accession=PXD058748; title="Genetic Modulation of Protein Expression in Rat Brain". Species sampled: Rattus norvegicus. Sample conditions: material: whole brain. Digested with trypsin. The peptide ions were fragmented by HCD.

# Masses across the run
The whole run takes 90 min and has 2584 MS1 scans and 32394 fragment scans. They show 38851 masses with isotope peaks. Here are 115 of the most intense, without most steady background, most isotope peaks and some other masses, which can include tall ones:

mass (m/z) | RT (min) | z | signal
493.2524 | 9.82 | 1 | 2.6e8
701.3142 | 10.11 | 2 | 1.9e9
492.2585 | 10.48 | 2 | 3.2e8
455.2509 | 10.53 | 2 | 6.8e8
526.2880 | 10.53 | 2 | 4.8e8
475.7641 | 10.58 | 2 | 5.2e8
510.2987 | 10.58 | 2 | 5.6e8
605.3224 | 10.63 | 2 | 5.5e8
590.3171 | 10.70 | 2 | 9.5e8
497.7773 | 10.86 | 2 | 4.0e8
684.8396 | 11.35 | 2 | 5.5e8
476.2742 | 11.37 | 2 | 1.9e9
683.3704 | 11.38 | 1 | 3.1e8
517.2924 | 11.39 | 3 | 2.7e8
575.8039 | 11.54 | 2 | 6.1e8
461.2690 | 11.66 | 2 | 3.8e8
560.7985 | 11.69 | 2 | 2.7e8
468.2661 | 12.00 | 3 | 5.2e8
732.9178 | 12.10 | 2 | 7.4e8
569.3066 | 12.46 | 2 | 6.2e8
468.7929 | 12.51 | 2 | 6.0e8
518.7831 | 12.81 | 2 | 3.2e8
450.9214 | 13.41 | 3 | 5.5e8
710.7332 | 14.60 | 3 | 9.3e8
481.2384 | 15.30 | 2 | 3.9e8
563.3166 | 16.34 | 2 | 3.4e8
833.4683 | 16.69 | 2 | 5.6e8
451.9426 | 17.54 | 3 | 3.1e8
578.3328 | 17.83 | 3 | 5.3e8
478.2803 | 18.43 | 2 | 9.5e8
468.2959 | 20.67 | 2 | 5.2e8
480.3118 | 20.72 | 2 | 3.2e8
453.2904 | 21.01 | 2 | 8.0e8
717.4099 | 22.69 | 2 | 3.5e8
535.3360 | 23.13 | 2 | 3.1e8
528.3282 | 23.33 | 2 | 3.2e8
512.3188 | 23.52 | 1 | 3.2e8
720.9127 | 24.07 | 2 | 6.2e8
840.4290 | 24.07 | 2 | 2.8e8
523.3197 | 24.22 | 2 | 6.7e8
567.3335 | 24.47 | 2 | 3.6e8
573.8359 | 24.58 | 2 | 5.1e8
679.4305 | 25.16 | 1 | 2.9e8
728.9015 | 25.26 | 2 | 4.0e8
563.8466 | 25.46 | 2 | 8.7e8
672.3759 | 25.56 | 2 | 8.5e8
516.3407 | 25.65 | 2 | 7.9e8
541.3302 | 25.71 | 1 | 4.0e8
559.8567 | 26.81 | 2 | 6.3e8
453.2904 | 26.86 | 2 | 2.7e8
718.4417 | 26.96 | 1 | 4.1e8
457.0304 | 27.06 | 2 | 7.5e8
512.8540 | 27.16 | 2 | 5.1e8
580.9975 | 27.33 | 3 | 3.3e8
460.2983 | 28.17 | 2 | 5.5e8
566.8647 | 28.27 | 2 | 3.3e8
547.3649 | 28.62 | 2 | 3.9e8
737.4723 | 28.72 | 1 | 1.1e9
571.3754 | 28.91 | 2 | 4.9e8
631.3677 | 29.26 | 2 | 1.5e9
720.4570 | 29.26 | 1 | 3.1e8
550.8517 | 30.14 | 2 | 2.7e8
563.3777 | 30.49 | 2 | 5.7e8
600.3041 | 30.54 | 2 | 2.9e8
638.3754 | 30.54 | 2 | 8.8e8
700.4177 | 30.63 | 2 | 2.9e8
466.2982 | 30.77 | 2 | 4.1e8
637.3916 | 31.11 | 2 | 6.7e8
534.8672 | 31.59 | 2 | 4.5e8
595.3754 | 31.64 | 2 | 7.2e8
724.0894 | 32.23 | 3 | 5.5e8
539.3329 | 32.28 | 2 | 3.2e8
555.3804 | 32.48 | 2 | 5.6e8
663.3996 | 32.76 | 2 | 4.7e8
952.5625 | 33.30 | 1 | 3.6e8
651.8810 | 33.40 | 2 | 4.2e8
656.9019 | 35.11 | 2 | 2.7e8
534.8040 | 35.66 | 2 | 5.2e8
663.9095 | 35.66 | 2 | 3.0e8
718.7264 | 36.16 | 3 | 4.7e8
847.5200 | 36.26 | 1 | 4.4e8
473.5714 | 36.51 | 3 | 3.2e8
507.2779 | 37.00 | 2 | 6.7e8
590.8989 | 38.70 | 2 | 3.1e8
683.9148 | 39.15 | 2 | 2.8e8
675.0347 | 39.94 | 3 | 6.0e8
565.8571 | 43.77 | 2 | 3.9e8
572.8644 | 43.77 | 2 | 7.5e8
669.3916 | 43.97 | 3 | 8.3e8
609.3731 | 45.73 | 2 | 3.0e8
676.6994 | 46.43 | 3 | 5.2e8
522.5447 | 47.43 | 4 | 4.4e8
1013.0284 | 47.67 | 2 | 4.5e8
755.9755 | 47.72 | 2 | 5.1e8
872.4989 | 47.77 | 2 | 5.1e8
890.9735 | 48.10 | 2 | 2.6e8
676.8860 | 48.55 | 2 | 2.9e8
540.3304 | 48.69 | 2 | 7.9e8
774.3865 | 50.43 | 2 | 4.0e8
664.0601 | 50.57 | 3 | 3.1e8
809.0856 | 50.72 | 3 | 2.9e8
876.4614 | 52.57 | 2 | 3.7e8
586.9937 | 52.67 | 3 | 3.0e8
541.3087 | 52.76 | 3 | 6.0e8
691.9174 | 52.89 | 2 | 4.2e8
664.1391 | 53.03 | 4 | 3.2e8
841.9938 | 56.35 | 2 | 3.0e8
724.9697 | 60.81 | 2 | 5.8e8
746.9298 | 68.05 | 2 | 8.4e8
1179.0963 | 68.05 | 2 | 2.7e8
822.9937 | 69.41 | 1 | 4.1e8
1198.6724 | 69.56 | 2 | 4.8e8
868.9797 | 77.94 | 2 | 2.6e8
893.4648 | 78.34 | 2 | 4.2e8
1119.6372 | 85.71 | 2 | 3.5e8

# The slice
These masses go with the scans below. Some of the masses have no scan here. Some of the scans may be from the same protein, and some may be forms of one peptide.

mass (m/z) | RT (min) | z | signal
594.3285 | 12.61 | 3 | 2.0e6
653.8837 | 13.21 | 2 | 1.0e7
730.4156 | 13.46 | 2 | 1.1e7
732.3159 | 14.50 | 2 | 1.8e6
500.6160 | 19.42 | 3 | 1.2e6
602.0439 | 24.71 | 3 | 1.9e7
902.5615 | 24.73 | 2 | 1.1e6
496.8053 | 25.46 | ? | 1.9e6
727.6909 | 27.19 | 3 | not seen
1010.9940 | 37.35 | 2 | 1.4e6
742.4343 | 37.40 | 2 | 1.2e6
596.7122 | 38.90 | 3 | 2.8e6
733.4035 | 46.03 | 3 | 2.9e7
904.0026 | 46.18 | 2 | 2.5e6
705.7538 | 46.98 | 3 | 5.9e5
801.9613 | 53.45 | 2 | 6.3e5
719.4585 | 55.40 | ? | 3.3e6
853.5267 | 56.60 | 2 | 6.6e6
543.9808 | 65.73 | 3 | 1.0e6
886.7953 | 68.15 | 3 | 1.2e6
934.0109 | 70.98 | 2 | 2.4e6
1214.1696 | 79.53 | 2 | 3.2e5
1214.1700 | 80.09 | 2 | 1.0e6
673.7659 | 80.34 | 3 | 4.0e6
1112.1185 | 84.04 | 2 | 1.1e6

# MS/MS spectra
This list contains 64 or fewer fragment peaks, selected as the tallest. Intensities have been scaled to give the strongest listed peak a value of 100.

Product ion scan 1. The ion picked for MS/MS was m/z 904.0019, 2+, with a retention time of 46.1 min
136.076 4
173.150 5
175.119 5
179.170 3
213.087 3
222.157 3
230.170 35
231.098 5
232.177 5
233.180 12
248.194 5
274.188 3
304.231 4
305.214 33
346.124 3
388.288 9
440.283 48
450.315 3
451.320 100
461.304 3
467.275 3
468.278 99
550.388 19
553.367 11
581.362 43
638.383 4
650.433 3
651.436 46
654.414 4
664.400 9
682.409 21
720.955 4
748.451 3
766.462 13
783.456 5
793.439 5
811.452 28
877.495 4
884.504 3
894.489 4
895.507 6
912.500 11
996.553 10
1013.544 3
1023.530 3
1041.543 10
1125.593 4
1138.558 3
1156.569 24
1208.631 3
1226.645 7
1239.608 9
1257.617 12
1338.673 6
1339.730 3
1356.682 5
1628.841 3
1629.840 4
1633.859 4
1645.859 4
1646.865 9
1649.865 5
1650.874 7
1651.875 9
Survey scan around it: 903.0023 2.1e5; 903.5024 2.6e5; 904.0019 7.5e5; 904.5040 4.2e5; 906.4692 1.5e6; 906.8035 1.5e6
Putative peptide: (tmtpro)-YLTETEDTVK(tmtpro) (0.99)
Interpreted peaks: 451.320: y1 | 468.278: b1 | 440.283: a1 | 651.436: y3 | 581.362: b2 | 305.214: intact tag | 811.452: b4 | 1156.569: b7 | 682.409: b3 | 550.388: y2 | 766.462: y4 | 1257.617: b8 | 912.500: b5 | 553.367: a2 | 996.553: y6 | 1041.543: b6 | 664.400: b3-H2O | 1239.608: b8-H2O | 1226.645: y8 | 1338.673: b9-H2O | 895.507: y5 | 1356.682: b9 | 793.439: b4-H2O | 783.456: a4 | 231.098: int(TE) | 654.414: a3 | 136.076: Imm-Y | 894.489: b5-H2O | 1125.593: y7 | 877.495: y5-H2O | 213.087: int(TE-H2O) | 346.124: int(TED) | 748.451: y4-H2O | 1208.631: y8-H2O | 1013.544: a6 | 1339.730: y9 | 1023.530: b6-H2O | 884.504: a5 | 1138.558: b7-H2O

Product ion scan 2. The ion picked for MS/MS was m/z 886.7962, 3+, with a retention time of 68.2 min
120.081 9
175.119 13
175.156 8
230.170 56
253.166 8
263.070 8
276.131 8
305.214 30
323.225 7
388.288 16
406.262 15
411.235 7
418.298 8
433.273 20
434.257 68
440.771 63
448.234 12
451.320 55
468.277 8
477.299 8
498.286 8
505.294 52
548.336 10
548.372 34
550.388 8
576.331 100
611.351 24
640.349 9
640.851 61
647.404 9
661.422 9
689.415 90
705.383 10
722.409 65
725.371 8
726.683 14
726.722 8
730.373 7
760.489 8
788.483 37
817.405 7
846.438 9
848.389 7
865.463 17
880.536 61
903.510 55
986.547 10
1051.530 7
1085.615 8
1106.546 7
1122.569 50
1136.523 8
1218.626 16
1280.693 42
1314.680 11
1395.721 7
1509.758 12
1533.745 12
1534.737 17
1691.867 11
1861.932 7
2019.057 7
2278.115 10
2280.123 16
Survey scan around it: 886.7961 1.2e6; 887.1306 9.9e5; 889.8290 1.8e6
Putative peptide: (tmtpro)-EAALVDM(ox)VNDGVEDLRC(cam)K(tmtpro) (0.99)
Interpreted peaks: 576.331: b3 | 689.415: b4 | 434.257: b1 | 440.771: y4²⁺ | 880.536: y4 | 640.851: y8²⁺ | 903.510: b6 | 451.320: y1 | 505.294: b2 | 1280.693: y8 | 788.483: b5 | 305.214: intact tag | 611.351: y2 | 865.463: parent-CH4SO³⁺ | 406.262: a1 | 1509.758: y10 | 1314.680: b10-CH4SO | 1691.867: y12-CH4SO | 548.336: a3 | 986.547: b7-CH4SO | 661.422: a4 | 1085.615: b8-CH4SO | 760.489: a5 | 498.286: y5²⁺ | 263.070: int(DM(ox)) | 477.299: a2 | 2019.057: y15-CH4SO | 1395.721: y9

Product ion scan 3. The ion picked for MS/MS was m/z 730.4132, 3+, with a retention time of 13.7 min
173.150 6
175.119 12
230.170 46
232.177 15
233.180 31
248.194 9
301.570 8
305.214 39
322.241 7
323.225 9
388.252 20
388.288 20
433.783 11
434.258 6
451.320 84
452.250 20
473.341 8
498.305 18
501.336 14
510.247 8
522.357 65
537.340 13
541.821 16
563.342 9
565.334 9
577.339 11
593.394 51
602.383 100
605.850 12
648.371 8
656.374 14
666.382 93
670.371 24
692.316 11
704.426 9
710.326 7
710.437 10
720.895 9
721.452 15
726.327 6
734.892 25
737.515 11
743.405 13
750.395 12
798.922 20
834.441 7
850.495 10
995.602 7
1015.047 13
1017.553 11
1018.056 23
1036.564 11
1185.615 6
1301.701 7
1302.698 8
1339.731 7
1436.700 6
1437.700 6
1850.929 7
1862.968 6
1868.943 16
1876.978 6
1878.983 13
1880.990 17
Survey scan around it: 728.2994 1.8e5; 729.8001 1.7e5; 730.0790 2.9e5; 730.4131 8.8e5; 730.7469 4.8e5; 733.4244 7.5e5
Putative peptide: (tmtpro)-K(tmtpro)EESAGEEQAAK(tmtpro) (0.99)
Interpreted peaks: 451.320: y1 | 522.357: y2 | 593.394: y3 | 305.214: intact tag | 734.892: b8²⁺ | 670.371: b7²⁺ | 798.922: b9²⁺ | 498.305: b3²⁺ | 541.821: b4²⁺ | 721.452: y4 | 605.850: b6²⁺ | 737.515: b1 | 577.339: b5²⁺ | 1036.564: y7 | 433.783: b2²⁺ | 850.495: y5 | 704.426: y4-NH3 | 995.602: b3 | 1339.731: b7 | 834.441: b10²⁺

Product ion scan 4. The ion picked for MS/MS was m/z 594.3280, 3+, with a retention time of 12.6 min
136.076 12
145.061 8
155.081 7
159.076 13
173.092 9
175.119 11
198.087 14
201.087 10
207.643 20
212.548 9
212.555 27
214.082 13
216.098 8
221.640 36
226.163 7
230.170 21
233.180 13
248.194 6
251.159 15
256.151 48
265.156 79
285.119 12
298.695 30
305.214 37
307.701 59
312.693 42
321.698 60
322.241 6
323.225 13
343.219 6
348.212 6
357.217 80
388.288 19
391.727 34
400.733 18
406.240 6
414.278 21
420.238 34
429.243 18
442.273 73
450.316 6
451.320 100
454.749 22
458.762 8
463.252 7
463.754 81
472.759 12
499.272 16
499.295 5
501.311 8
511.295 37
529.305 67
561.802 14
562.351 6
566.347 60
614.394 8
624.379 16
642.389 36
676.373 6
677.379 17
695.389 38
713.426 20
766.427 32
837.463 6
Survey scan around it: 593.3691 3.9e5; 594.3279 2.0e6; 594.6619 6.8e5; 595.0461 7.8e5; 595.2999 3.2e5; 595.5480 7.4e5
Putative peptide: (tmtpro)-HSLASGSAAEDK(tmtpro) (0.99)
Interpreted peaks: 451.320: y1 | 463.754: b7-H2O²⁺ | 357.217: b4²⁺ | 265.156: b2²⁺ | 442.273: b1 | 529.305: b2 | 566.347: y2 | 321.698: b3²⁺ | 256.151: b2-H2O²⁺ | 312.693: b3-H2O²⁺ | 695.389: y3 | 511.295: b2-H2O | 305.214: intact tag | 642.389: b3 | 221.640: b1²⁺ | 420.238: b6-H2O²⁺ | 391.727: b5-H2O²⁺ | 766.427: y4 | 414.278: a1 | 713.426: b4 | 400.733: b5²⁺ | 429.243: b6²⁺ | 677.379: y3-H2O | 624.379: b3-H2O | 499.272: b8-H2O²⁺ | 198.087: int(ASG-H2O) | 159.076: int(AS) | 472.759: b7²⁺ | 201.087: int(AE) | 173.092: int(AE-CO) | 501.311: a2 | 614.394: a3 | 145.061: int(SG) | 216.098: int(ASG) | 226.163: y1²⁺ | 348.212: b4-H2O²⁺ | 837.463: y5

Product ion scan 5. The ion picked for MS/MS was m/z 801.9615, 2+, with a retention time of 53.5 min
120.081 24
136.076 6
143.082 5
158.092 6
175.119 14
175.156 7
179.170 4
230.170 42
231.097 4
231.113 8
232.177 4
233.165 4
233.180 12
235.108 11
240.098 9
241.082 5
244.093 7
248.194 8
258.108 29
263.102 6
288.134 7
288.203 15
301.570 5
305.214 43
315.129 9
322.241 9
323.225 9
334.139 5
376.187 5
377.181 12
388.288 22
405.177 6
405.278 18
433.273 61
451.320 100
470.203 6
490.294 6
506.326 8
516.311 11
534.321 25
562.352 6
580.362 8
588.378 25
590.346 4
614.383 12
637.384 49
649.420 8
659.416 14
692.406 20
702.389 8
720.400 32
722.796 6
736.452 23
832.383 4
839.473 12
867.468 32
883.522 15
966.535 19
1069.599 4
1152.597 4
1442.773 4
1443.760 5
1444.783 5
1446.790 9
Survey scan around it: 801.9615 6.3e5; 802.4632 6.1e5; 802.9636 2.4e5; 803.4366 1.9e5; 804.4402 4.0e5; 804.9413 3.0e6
Putative peptide: (tmtpro)-QTWFVGEK(tmtpro) (0.99)
Interpreted peaks: 451.320: y1 | 433.273: b1 | 637.384: y3 | 305.214: intact tag | 720.400: b3 | 867.468: b4 | 534.321: b2 | 120.081: Imm-F | 736.452: y4 | 692.406: a3 | 966.535: b5 | 405.278: a1 | 883.522: y5 | 839.473: a4 | 516.311: b2-H2O | 580.362: y2 | 702.389: b3-H2O | 506.326: a2 | 288.134: int(TW) | 562.352: y2-H2O | 1069.599: y6 | 1152.597: b7

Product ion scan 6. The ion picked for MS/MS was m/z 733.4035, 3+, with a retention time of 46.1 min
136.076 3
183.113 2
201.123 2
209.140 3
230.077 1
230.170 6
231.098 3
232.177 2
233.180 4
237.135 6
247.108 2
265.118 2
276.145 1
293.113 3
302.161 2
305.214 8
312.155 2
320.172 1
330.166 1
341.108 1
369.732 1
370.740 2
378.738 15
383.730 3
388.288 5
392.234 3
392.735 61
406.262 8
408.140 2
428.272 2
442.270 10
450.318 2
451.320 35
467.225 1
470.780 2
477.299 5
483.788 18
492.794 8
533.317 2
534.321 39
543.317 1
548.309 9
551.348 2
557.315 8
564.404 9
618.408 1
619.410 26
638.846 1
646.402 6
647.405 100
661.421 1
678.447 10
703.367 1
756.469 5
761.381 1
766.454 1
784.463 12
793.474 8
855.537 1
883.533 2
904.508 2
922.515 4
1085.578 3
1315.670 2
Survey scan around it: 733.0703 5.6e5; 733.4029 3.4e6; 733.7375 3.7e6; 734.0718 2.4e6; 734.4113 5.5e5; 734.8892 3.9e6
Putative peptide: (tmtpro)-TAGLHVTEYEDNLK(tmtpro) (0.99)
Interpreted peaks: 647.405: b4 | 392.735: b5²⁺ | 534.321: b3 | 451.320: y1 | 619.410: a4 | 483.788: b7-H2O²⁺ | 784.463: b5 | 678.447: y3 | 442.270: b6²⁺ | 564.404: y2 | 548.309: b8-H2O²⁺ | 406.262: b1 | 492.794: b7²⁺ | 305.214: intact tag | 557.315: b8²⁺ | 793.474: y4 | 237.135: int(HV) | 477.299: b2 | 756.469: a5 | 922.515: y5 | 1085.578: y6 | 383.730: b5-H2O²⁺ | 293.113: int(EY) | 136.076: Imm-Y | 209.140: int(HV-CO) | 231.098: int(TE) | 201.123: int(VT) | 883.533: b6 | 904.508: y5-H2O | 408.140: int(YED) | 265.118: int(EY-CO) | 312.155: int(VTE-H2O) | 1315.670: y8 | 183.113: int(VT-H2O) | 855.537: a6 | 638.846: b9²⁺ | 467.225: int(HVTE) | 230.077: int(DN) | 661.421: y3-NH3 | 330.166: int(VTE) | 703.367: b10²⁺ | 766.454: b5-H2O

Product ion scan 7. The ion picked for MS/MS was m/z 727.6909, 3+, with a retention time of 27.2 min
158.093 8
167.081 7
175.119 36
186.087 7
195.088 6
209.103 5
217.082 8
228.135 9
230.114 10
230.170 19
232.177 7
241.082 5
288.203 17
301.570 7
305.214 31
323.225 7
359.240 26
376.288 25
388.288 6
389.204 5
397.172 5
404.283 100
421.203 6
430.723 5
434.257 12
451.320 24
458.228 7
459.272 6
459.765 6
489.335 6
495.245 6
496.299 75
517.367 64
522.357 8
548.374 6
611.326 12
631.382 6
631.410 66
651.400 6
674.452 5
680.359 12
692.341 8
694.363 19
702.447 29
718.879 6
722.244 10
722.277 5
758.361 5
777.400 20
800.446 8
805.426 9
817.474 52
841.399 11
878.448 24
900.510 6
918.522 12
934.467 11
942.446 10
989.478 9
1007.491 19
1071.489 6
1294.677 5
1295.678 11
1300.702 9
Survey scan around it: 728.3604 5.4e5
Putative peptide: (tmtpro)-VLNADTQETM(ox)M(ox)DHALR (0.99)
Interpreted peaks: 404.283: b1 | 496.299: y4 | 631.410: b3 | 517.367: b2 | 817.474: b5 | 175.119: y1 | 305.214: intact tag | 702.447: b4 | 359.240: y3 | 376.288: a1 | 694.363: y6-CH4SO | 288.203: y2 | 611.326: y5 | 918.522: b6 | 841.399: y7-CH4SO | 942.446: y8-CH4SO | 230.114: int(TQ) | 228.135: int(LN) | 158.093: y1-NH3 | 217.082: int(DT) | 800.446: b5-NH3 | 186.087: int(NA) | 1071.489: y9-CH4SO | 900.510: b6-H2O | 758.361: y6 | 674.452: a4 | 209.103: int(HA)

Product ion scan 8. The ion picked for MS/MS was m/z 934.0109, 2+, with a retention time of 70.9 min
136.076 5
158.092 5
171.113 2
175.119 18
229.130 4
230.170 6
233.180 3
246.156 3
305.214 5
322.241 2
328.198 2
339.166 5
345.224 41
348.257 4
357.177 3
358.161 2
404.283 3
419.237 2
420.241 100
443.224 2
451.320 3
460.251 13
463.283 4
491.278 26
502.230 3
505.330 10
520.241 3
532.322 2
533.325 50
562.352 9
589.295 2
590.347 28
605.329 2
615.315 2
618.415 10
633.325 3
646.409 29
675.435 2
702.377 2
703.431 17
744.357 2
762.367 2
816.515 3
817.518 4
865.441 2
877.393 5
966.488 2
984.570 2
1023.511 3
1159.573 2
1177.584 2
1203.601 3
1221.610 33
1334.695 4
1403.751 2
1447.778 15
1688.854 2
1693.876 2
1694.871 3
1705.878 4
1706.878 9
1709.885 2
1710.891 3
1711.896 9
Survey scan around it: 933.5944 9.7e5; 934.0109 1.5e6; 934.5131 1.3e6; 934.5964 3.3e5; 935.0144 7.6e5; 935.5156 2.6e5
Putative peptide: (tmtpro)-DLIPTGTYIEDVAR (0.99)
Interpreted peaks: 420.241: b1 | 533.325: b2 | 345.224: y3 | 1221.610: y11 | 646.409: b3 | 175.119: y1 | 1447.778: y13 | 460.251: y4 | 618.415: a3 | 505.330: a2 | 136.076: Imm-Y | 305.214: intact tag | 158.092: y1-NH3 | 229.130: y2-NH3 | 1334.695: y12 | 633.325: int(PTGTYI) | 520.241: int(PTGTY) | 246.156: y2 | 357.177: int(PTGT) | 1203.601: y11-H2O | 1023.511: y9 | 328.198: y3-NH3 | 443.224: y4-NH3 | 865.441: y7 | 589.295: y5 | 984.570: b7-H2O | 171.113: int(VA) | 702.377: y6 | 358.161: int(IED) | 966.488: y8

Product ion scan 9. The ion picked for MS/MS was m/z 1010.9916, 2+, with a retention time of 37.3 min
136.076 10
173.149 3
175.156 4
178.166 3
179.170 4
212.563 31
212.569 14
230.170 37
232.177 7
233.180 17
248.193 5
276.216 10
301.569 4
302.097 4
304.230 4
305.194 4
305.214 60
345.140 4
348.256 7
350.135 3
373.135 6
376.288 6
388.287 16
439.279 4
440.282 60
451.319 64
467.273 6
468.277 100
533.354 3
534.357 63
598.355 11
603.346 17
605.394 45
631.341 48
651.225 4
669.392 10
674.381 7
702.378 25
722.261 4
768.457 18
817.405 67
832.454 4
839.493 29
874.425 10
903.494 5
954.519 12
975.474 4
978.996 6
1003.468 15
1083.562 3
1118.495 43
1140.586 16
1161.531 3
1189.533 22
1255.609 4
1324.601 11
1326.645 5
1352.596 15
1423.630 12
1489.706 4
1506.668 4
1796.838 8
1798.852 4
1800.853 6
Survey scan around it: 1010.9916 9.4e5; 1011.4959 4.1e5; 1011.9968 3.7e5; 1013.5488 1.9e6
Putative peptide: (tmtpro)-YYADGEDAYAM(ox)K(tmtpro) (0.99)
Interpreted peaks: 468.277: b1 | 817.405: b4 | 451.319: y1 | 534.357: y2-CH4SO | 305.214: intact tag | 440.282: a1 | 631.341: b2 | 605.394: y3-CH4SO | 1118.495: b7 | 839.493: y5-CH4SO | 702.378: b3 | 1189.533: b8 | 768.457: y4-CH4SO | 603.346: a2 | 1140.586: y8-CH4SO | 1003.468: b6 | 1352.596: b9 | 1423.630: b10 | 954.519: y6-CH4SO | 598.355: y2 | 1324.601: a9 | 669.392: y3 | 136.076: Imm-Y | 874.425: b5 | 674.381: a3 | 978.996: parent-CH4SO²⁺ | 373.135: int(ADGE) | 1326.645: y10-CH4SO | 903.494: y5 | 1255.609: y9-CH4SO | 975.474: a6 | 302.097: int(DGE) | 832.454: y4 | 1506.668: b11-CH4SO | 1489.706: y11-CH4SO | 1083.562: y7-CH4SO | 1161.531: a8 | 350.135: int(YAD)

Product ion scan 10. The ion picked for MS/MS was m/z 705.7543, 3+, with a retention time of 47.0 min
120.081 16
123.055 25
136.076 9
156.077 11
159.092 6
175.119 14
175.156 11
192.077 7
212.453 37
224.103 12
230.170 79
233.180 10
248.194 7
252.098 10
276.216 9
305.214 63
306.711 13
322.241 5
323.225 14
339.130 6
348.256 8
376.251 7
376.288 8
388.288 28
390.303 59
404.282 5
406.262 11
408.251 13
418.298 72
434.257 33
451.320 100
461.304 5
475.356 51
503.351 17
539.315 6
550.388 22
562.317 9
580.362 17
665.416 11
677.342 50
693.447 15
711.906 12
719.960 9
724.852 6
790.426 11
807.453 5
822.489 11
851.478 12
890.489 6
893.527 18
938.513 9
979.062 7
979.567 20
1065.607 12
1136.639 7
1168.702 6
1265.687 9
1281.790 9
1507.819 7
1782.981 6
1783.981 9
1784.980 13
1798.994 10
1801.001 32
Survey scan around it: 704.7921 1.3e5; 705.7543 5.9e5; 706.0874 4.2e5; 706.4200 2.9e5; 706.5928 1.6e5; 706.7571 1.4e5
Putative peptide: (tmtpro)-EQDLK(tmtpro)AEIEK(tmtpro) (0.99)
Interpreted peaks: 451.320: y1 | 305.214: intact tag | 677.342: b3 | 434.257: b1 | 893.527: y5 | 580.362: y2 | 693.447: y3 | 711.906: b7²⁺ | 406.262: a1 | 822.489: y4 | 790.426: b4 | 719.960: y7²⁺ | 562.317: b2

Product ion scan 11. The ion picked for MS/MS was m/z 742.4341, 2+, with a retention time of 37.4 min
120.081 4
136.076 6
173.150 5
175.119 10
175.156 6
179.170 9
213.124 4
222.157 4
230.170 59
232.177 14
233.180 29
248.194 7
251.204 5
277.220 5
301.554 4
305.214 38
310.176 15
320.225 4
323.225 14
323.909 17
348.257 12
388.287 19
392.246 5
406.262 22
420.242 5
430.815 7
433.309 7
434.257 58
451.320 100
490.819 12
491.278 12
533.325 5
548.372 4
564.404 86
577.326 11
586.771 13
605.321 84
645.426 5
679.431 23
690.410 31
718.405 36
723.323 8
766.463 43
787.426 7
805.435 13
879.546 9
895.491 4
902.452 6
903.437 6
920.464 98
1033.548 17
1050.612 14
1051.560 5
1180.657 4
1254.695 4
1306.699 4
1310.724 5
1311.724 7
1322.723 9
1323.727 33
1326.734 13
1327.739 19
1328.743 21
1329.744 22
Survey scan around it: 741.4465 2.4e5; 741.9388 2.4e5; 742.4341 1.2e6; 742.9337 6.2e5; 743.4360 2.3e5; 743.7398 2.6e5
Putative peptide: (tmtpro)-EGNISDLK(tmtpro) (0.99)
Interpreted peaks: 451.320: y1 | 920.464: b6 | 564.404: y2 | 605.321: b3 | 434.257: b1 | 766.463: y4 | 305.214: intact tag | 718.405: b4 | 690.410: a4 | 679.431: y3 | 406.262: a1 | 1033.548: b7 | 1050.612: y7 | 805.435: b5 | 491.278: b2 | 577.326: a3 | 879.546: y5 | 433.309: y1-H2O | 787.426: b5-H2O | 903.437: b6-NH3 | 902.452: b6-H2O

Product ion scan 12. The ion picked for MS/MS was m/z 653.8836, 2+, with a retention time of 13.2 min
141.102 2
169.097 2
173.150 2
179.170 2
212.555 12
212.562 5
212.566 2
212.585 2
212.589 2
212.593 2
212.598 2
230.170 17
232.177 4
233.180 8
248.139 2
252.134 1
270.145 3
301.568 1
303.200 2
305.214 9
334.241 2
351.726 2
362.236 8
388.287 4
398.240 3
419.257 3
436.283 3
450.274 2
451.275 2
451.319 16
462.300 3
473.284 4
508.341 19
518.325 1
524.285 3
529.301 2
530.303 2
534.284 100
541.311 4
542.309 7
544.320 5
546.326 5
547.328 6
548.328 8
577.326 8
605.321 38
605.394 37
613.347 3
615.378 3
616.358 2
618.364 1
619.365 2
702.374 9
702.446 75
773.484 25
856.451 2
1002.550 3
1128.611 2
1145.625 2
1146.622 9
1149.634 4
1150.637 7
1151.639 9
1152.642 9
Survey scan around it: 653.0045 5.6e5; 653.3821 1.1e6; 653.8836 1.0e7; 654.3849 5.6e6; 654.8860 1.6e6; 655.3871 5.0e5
Putative peptide: (tmtpro)-GDGAPPGK(tmtpro) (0.40) or (tmtpro)-GDAGPPGK(tmtpro) (0.30) or none of these (0.30)
Interpreted peaks for the first candidate: 534.284: b3 | 702.446: y4 | 605.321: b4 | 605.394: y3 | 773.484: y5 | 508.341: y2 | 451.319: y1 | 702.374: b5 | 305.214: intact tag | 577.326: a4 | 362.236: b1 | 169.097: int(AP) | 856.451: b7 | 141.102: int(AP-CO) | 334.241: a1 | 351.726: y4²⁺ | 252.134: int(PPG)

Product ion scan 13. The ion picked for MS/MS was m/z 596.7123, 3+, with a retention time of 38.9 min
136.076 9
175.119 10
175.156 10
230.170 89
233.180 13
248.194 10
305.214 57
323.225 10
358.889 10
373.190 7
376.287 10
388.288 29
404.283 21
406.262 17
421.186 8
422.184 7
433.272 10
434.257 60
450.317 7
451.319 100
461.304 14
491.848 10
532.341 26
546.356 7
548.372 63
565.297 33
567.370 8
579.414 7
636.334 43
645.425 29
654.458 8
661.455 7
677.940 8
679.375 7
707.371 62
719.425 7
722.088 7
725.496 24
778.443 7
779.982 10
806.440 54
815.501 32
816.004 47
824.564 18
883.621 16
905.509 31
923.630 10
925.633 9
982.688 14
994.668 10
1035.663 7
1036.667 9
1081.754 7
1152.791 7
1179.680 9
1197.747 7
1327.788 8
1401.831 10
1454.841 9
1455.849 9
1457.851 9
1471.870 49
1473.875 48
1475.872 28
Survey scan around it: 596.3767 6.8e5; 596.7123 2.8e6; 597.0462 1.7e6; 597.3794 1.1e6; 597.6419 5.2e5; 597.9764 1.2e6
Putative peptide: (tmtpro)-EMAAVVK(tmtpro)K(tmtpro) (0.99)
Interpreted peaks: 451.319: y1 | 707.371: b4 | 434.257: b1 | 305.214: intact tag | 806.440: b5 | 636.334: b3 | 565.297: b2 | 905.509: b6 | 406.262: a1 | 883.621: y2 | 982.688: y3 | 491.848: y3²⁺ | 677.940: y7²⁺ | 373.190: int(MAAV) | 1152.791: y5 | 778.443: a5 | 1081.754: y4 | 679.375: a4

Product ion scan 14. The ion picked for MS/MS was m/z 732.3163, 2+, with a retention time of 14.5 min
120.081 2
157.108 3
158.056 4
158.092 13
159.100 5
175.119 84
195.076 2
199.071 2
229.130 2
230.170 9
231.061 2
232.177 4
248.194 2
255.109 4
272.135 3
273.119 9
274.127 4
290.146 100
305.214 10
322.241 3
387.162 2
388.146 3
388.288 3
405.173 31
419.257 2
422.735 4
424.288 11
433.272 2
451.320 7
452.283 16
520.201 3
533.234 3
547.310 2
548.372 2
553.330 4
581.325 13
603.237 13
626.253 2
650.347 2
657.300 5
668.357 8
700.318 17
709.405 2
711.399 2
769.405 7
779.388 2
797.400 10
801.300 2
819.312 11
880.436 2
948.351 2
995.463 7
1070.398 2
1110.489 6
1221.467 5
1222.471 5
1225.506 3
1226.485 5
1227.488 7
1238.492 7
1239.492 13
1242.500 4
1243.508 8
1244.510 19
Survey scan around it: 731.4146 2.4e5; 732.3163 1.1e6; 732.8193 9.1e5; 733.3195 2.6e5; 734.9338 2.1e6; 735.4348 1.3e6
Putative peptide: (tmtpro)-FESEM(ox)DDDR (0.99)
Interpreted peaks: 290.146: y2 | 175.119: y1 | 405.173: y3 | 700.318: parent-CH4SO²⁺ | 452.283: b1 | 158.092: y1-NH3 | 581.325: b2 | 603.237: y5-CH4SO | 819.312: y7-CH4SO | 424.288: a1 | 797.400: b4 | 305.214: intact tag | 273.119: y2-NH3 | 668.357: b3 | 769.405: a4 | 995.463: b6-CH4SO | 1110.489: b7-CH4SO | 553.330: a2 | 388.146: y3-NH3 | 520.201: y4 | 272.135: y2-H2O | 157.108: y1-H2O | 650.347: b3-H2O | 120.081: Imm-F | 948.351: y8-CH4SO | 231.061: int(DD) | 387.162: y3-H2O | 779.388: b4-H2O | 880.436: b5-CH4SO

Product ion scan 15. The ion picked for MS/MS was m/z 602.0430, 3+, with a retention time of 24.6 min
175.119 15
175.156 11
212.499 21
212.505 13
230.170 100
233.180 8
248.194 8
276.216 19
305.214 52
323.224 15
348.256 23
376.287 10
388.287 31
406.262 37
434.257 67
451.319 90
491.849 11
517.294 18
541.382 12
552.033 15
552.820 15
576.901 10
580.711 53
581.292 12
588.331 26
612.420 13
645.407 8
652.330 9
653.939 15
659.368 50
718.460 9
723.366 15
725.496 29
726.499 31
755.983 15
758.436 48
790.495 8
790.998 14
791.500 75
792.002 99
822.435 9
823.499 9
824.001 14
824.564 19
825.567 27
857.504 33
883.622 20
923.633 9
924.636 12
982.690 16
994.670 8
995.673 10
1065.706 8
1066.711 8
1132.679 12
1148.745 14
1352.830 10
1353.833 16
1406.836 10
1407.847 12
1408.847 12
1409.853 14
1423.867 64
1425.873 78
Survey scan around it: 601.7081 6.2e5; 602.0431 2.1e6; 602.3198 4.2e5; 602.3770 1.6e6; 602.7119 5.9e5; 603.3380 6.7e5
Against scan 13, the neutral mass is about 15.99 Da heavier. The peaks in common include that scan's b1, y1, y2, y3 and y3²⁺. Moved by the same mass: that scan's b2 to 581.292, b3 to 652.330, b4 to 723.366, b5 to 822.435.
Putative peptide: (tmtpro)-EM(ox)AAVVK(tmtpro)K(tmtpro) (0.99)
Interpreted peaks: 451.319: y1 | 434.257: b1 | 580.711: parent-CH4SO³⁺ | 305.214: intact tag | 659.368: b4-CH4SO | 758.436: b5-CH4SO | 406.262: a1 | 857.504: b6-CH4SO | 588.331: b3-CH4SO | 883.622: y2 | 517.294: b2-CH4SO | 982.690: y3 | 723.366: b4 | 612.420: y6²⁺ | 541.382: y4²⁺ | 581.292: b2 | 491.849: y3²⁺ | 576.901: y5²⁺ | 822.435: b5 | 652.330: b3

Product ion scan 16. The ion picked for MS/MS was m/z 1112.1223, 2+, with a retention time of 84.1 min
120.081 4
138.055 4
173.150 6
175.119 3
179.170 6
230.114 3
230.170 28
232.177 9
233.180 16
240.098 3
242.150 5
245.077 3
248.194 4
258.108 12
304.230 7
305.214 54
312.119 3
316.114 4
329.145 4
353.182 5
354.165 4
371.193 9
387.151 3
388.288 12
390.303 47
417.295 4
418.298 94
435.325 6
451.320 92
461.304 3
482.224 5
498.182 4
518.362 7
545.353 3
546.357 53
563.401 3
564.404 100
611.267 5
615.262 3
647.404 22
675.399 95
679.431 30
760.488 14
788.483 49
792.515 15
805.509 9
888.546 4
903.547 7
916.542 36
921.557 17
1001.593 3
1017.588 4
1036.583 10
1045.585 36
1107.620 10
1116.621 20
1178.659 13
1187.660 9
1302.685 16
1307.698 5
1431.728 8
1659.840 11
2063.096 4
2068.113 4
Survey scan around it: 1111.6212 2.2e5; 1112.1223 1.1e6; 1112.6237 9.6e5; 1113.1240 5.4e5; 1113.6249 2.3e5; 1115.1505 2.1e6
Putative peptide: (tmtpro)-LQELQEAADELDLK(tmtpro) (0.99)
Interpreted peaks: 564.404: y2 | 675.399: b3 | 418.298: b1 | 451.320: y1 | 305.214: intact tag | 546.357: b2 | 788.483: b4 | 390.303: a1 | 1045.585: b6 | 916.542: b5 | 679.431: y3 | 647.404: a3 | 1116.621: b7 | 921.557: y5 | 1302.685: b9 | 792.515: y4 | 760.488: a4 | 1178.659: y8 | 258.108: int(QE) | 1659.840: b12 | 1036.583: y6 | 1107.620: y7 | 371.193: int(QEL) | 1187.660: b8 | 1431.728: b10 | 903.547: y5-H2O | 518.362: a2 | 353.182: int(QEL-H2O) | 242.150: int(LQ) | 1307.698: y9 | 1017.588: a6 | 888.546: a5 | 316.114: int(ADE) | 329.145: int(QEA) | 245.077: int(DE) | 387.151: int(EAAD) | 230.114: int(QE-CO) | 240.098: int(QE-H2O)

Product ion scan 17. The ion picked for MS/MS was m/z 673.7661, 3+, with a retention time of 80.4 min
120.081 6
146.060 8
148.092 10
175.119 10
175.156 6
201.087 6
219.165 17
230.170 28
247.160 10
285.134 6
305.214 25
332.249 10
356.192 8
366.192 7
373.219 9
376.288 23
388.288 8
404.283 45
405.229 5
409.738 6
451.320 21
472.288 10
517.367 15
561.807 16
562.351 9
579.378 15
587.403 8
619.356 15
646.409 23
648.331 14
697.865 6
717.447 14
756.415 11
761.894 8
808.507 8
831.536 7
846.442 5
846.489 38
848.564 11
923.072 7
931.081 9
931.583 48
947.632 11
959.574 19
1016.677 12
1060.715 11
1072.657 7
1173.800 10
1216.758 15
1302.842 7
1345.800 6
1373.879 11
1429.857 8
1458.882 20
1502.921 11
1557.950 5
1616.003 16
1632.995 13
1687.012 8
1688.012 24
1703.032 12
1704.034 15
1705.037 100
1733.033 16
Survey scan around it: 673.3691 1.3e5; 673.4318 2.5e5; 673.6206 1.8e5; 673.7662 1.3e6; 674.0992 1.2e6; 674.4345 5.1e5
Putative peptide: (tmtpro)-VLEAELLVLRQK(tmtpro) (0.99)
Interpreted peaks: 931.583: a6 | 404.283: b1 | 846.489: b5 | 305.214: intact tag | 646.409: b3 | 376.288: a1 | 451.320: y1 | 959.574: b6 | 1616.003: y11 | 517.367: b2 | 579.378: y2 | 717.447: b4 | 1373.879: y9 | 1502.921: y10 | 947.632: y5 | 1060.715: y6 | 848.564: y4 | 1173.800: y7 | 562.351: y2-NH3 | 587.403: y7²⁺ | 808.507: y11²⁺ | 1302.842: y8 | 1072.657: b7 | 831.536: y4-NH3

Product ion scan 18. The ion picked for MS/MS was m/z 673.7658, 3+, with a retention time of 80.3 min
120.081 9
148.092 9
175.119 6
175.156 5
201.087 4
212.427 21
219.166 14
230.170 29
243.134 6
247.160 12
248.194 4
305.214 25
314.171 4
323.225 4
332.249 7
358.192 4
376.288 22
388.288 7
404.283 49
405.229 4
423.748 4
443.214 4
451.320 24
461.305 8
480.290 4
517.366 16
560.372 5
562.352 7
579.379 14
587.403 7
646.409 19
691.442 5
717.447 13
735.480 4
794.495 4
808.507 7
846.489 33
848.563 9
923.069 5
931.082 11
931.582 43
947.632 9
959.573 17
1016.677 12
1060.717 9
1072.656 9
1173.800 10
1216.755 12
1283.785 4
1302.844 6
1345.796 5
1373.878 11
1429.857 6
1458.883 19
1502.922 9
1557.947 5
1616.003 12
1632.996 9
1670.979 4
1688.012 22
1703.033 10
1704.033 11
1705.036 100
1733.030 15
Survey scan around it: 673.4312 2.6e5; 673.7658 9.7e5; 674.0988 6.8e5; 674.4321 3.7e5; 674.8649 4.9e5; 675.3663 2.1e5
Same precursor as scan 17 and at about the same time. The peaks in common include that scan's y6, y7, y7²⁺, y8, y9, y10, y11 and y11²⁺.
Putative peptide: (tmtpro)-VLEAELLVLRQK(tmtpro) (0.99)
Interpreted peaks: 404.283: b1 | 931.582: a6 | 846.489: b5 | 305.214: intact tag | 451.320: y1 | 376.288: a1 | 646.409: b3 | 959.573: b6 | 517.366: b2 | 579.379: y2 | 717.447: b4 | 1616.003: y11 | 1373.878: y9 | 1173.800: y7 | 1072.656: b7 | 848.563: y4 | 1502.922: y10 | 1060.717: y6 | 947.632: y5 | 587.403: y7²⁺ | 808.507: y11²⁺ | 562.352: y2-NH3 | 1302.844: y8 | 735.480: y3 | 443.214: int(LEAE) | 314.171: int(LEA)

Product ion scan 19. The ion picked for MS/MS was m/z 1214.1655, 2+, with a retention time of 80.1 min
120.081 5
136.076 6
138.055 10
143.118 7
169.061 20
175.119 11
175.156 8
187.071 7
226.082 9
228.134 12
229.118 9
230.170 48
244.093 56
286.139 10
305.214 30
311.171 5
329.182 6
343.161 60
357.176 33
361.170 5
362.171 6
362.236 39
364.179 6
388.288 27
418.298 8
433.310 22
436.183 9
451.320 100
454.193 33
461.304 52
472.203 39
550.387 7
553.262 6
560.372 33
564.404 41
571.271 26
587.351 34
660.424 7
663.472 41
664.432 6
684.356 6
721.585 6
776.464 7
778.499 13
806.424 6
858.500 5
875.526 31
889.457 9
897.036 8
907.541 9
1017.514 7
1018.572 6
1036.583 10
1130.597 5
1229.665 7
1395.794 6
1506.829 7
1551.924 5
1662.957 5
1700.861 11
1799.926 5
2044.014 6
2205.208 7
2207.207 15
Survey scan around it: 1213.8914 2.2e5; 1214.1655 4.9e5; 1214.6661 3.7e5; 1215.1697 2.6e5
Putative peptide: (ac)-SGGLDVLQM(ox)K(tmtpro)EEDVLK(tmtpro) (0.99)
Interpreted peaks: 451.320: y1 | 343.161: int(GGLD) | 244.093: b3 | 564.404: y2 | 663.472: y3 | 472.203: b5 | 357.176: b4 | 454.193: b5-H2O | 305.214: intact tag | 571.271: b6 | 433.310: y1-H2O | 169.061: b2-H2O | 778.499: y4 | 228.134: int(GGL) | 1700.861: b13-CH4SO | 286.139: int(GLD) | 1036.583: y6 | 229.118: int(LD) | 226.082: b3-H2O | 907.541: y5 | 187.071: b2 | 1018.572: y6-H2O | 806.424: int(K(tmtpro)EED) | 329.182: a4 | 684.356: b7 | 553.262: b6-H2O | 1799.926: b14-CH4SO | 1551.924: y8-CH4SO

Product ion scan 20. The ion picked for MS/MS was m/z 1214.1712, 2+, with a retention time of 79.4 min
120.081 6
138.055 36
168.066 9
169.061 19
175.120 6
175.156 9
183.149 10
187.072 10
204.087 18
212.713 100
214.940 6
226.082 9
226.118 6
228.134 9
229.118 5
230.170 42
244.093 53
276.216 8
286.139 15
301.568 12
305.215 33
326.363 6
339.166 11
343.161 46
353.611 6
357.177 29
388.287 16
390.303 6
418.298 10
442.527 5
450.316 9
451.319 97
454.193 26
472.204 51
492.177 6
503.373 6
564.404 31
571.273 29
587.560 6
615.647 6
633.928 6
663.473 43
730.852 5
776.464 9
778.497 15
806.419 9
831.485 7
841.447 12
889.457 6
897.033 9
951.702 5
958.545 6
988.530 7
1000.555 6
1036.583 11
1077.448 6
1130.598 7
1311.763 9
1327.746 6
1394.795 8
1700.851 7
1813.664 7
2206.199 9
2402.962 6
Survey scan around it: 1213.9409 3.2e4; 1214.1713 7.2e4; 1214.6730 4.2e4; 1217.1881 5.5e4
Same precursor as scan 19. Recurring here: scan 19's b4, b5, b6, y1, y2, y3, y4 and y6.
Putative peptide: (ac)-SGGLDVLQM(ox)K(tmtpro)EEDVLK(tmtpro) (0.99)
Interpreted peaks: 451.319: y1 | 244.093: b3 | 472.204: b5 | 343.161: int(GGLD) | 663.473: y3 | 305.215: intact tag | 564.404: y2 | 357.177: b4 | 571.273: b6 | 454.193: b5-H2O | 169.061: b2-H2O | 778.497: y4 | 286.139: int(GLD) | 1036.583: y6 | 339.166: b4-H2O | 187.072: b2 | 226.082: b3-H2O | 228.134: int(GGL) | 806.419: int(K(tmtpro)EED) | 1327.746: b10-CH4SO | 229.118: int(LD)

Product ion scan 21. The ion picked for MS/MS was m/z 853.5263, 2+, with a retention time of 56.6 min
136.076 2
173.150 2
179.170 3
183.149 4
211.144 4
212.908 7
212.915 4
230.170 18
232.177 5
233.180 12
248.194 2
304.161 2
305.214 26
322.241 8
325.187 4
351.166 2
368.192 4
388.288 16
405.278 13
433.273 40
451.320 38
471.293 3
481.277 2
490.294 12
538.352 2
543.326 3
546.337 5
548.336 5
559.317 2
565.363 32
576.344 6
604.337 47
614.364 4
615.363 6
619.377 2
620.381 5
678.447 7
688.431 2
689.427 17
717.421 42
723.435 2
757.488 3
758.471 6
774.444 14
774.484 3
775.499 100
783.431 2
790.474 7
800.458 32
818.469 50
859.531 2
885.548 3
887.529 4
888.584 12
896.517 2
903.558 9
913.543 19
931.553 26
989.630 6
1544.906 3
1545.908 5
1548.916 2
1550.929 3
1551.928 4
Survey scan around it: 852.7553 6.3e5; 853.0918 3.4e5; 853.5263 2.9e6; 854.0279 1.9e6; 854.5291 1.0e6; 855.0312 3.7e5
Putative peptide: (tmtpro)-QGNLTLPLNK(tmtpro) (0.99)
Interpreted peaks: 775.499: y4 | 818.469: b5 | 604.337: b3 | 717.421: b4 | 433.273: b1 | 451.320: y1 | 800.458: b5-H2O | 565.363: y2 | 931.553: b6 | 305.214: intact tag | 913.543: b6-H2O | 689.427: a4 | 405.278: a1 | 888.584: y5 | 490.294: b2 | 903.558: a6 | 790.474: a5 | 678.447: y3 | 758.471: y4-NH3 | 989.630: y6 | 576.344: a3 | 548.336: y2-NH3 | 183.149: int(LP-CO) | 211.144: int(LP) | 325.187: int(PLN) | 757.488: y4-H2O

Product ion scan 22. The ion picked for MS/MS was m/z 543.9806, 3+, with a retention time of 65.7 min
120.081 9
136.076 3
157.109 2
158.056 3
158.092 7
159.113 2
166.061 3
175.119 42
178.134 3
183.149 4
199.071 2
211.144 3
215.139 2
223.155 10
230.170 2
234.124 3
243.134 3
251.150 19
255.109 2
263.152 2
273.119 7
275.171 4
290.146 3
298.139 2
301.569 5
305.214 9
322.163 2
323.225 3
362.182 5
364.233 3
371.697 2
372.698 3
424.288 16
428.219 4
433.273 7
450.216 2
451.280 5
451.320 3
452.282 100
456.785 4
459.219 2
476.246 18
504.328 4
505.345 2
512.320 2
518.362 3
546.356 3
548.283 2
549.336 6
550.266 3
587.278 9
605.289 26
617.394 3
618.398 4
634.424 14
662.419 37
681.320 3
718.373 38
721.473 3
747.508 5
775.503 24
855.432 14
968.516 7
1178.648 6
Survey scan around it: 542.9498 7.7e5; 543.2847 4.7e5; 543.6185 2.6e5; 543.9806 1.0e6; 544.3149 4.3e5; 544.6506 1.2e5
Putative peptide: (tmtpro)-FPILHLESVDR (0.99)
Interpreted peaks: 452.282: b1 | 175.119: y1 | 718.373: y6 | 662.419: b3 | 605.289: y5 | 775.503: b4 | 251.150: int(LH) | 476.246: y4 | 424.288: a1 | 855.432: y7 | 634.424: a3 | 223.155: int(LH-CO) | 305.214: intact tag | 120.081: Imm-F | 587.278: y5-H2O | 273.119: y2-NH3 | 968.516: y8 | 158.092: y1-NH3 | 1178.648: y10 | 549.336: b2 | 747.508: a4 | 183.149: int(PI-CO) | 428.219: y7²⁺ | 456.785: b5²⁺ | 243.134: int(LE) | 364.233: int(ILH) | 290.146: y2 | 211.144: int(PI) | 215.139: int(LE-CO) | 157.109: y1-H2O | 459.219: y4-NH3

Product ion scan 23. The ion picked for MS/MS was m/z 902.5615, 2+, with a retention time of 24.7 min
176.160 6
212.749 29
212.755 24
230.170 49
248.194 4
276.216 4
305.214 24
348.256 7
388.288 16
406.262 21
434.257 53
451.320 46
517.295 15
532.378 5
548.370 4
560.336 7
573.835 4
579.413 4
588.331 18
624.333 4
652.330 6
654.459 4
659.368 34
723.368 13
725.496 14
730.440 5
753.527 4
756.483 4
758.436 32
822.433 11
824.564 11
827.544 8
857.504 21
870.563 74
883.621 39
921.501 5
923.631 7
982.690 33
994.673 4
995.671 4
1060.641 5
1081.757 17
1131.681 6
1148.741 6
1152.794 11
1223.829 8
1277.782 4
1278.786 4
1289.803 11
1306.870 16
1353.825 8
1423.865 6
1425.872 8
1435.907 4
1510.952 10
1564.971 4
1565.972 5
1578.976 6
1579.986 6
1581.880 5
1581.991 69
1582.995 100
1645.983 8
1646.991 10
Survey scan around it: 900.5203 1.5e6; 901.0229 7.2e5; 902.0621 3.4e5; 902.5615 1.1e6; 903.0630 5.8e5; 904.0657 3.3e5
Same neutral mass as scan 15, in a different charge state and at about the same time. Shared peaks include that scan's b1, b3, b4, b5, y1, y2 and y3.
Putative peptide: (tmtpro)-EM(ox)AAVVK(tmtpro)K(tmtpro) (0.99)
Interpreted peaks: 870.563: parent-CH4SO²⁺ | 434.257: b1 | 451.320: y1 | 883.621: y2 | 659.368: b4-CH4SO | 982.690: y3 | 758.436: b5-CH4SO | 305.214: intact tag | 857.504: b6-CH4SO | 406.262: a1 | 588.331: b3-CH4SO | 1081.757: y4 | 1306.870: y7-CH4SO | 517.295: b2-CH4SO | 723.368: b4 | 1152.794: y5 | 1289.803: b7-CH4SO | 822.433: b5 | 1223.829: y6 | 652.330: b3 | 921.501: b6 | 624.333: a3

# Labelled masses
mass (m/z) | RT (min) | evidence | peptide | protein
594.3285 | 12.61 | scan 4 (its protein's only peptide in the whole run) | (tmtpro)-HSLASGSAAEDK(tmtpro) | Nup188 (rests on one peptide)
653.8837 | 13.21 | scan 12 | (tmtpro)-GDGAPPGK(tmtpro) (only a guess) | -
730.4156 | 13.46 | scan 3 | (tmtpro)-K(tmtpro)EESAGEEQAAK(tmtpro) | Nefl
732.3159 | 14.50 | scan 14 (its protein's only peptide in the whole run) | (tmtpro)-FESEM(ox)DDDR | Rimbp2 (rests on one peptide)
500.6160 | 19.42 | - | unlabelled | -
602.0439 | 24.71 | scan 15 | (tmtpro)-EM(ox)AAVVK(tmtpro)K(tmtpro) | Got2
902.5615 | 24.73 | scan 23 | (tmtpro)-EM(ox)AAVVK(tmtpro)K(tmtpro) | Got2
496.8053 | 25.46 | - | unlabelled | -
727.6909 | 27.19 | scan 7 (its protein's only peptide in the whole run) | (tmtpro)-VLNADTQETM(ox)M(ox)DHALR | Apba2 (rests on one peptide)
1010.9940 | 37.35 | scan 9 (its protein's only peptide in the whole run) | (tmtpro)-YYADGEDAYAM(ox)K(tmtpro) | Naa11 (rests on one peptide)
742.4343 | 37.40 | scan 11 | (tmtpro)-EGNISDLK(tmtpro) | Dmd
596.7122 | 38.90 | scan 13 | (tmtpro)-EMAAVVK(tmtpro)K(tmtpro) | Got2
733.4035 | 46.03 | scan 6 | (tmtpro)-TAGLHVTEYEDNLK(tmtpro) | Etfdh
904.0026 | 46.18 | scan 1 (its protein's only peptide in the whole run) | (tmtpro)-YLTETEDTVK(tmtpro) | Dock10 (rests on one peptide)
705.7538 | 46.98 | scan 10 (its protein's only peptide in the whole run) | (tmtpro)-EQDLK(tmtpro)AEIEK(tmtpro) | Rnf214 (rests on one peptide)
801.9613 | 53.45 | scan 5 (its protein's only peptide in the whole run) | (tmtpro)-QTWFVGEK(tmtpro) | Gstm4 (rests on one peptide)
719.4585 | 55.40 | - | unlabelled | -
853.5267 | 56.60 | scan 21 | (tmtpro)-QGNLTLPLNK(tmtpro) | Nadk2
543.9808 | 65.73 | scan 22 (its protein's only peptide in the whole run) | (tmtpro)-FPILHLESVDR | Myh9 (rests on one peptide)
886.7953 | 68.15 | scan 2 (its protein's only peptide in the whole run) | (tmtpro)-EAALVDM(ox)VNDGVEDLRC(cam)K(tmtpro) | Gstp1 (rests on one peptide)
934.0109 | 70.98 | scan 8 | (tmtpro)-DLIPTGTYIEDVAR | Il1rapl1
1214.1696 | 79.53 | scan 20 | (ac)-SGGLDVLQM(ox)K(tmtpro)EEDVLK(tmtpro) | Rpsa
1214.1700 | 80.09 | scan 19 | (ac)-SGGLDVLQM(ox)K(tmtpro)EEDVLK(tmtpro) | Rpsa
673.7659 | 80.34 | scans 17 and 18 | (tmtpro)-VLEAELLVLRQK(tmtpro) | Nefl
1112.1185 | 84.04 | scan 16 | (tmtpro)-LQELQEAADELDLK(tmtpro) | Dmd

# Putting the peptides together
- Scans 3, 17 and 18: 2 peptides of Neurofilament light polypeptide (Nefl, P19527). These scans cover residues 117-128 and 528-539 of its 542 residues.
- Scans 11 and 16: 2 peptides of Dystrophin (Dmd, P11530). These scans cover residues 754-761 and 2928-2941 of its 3677 residues.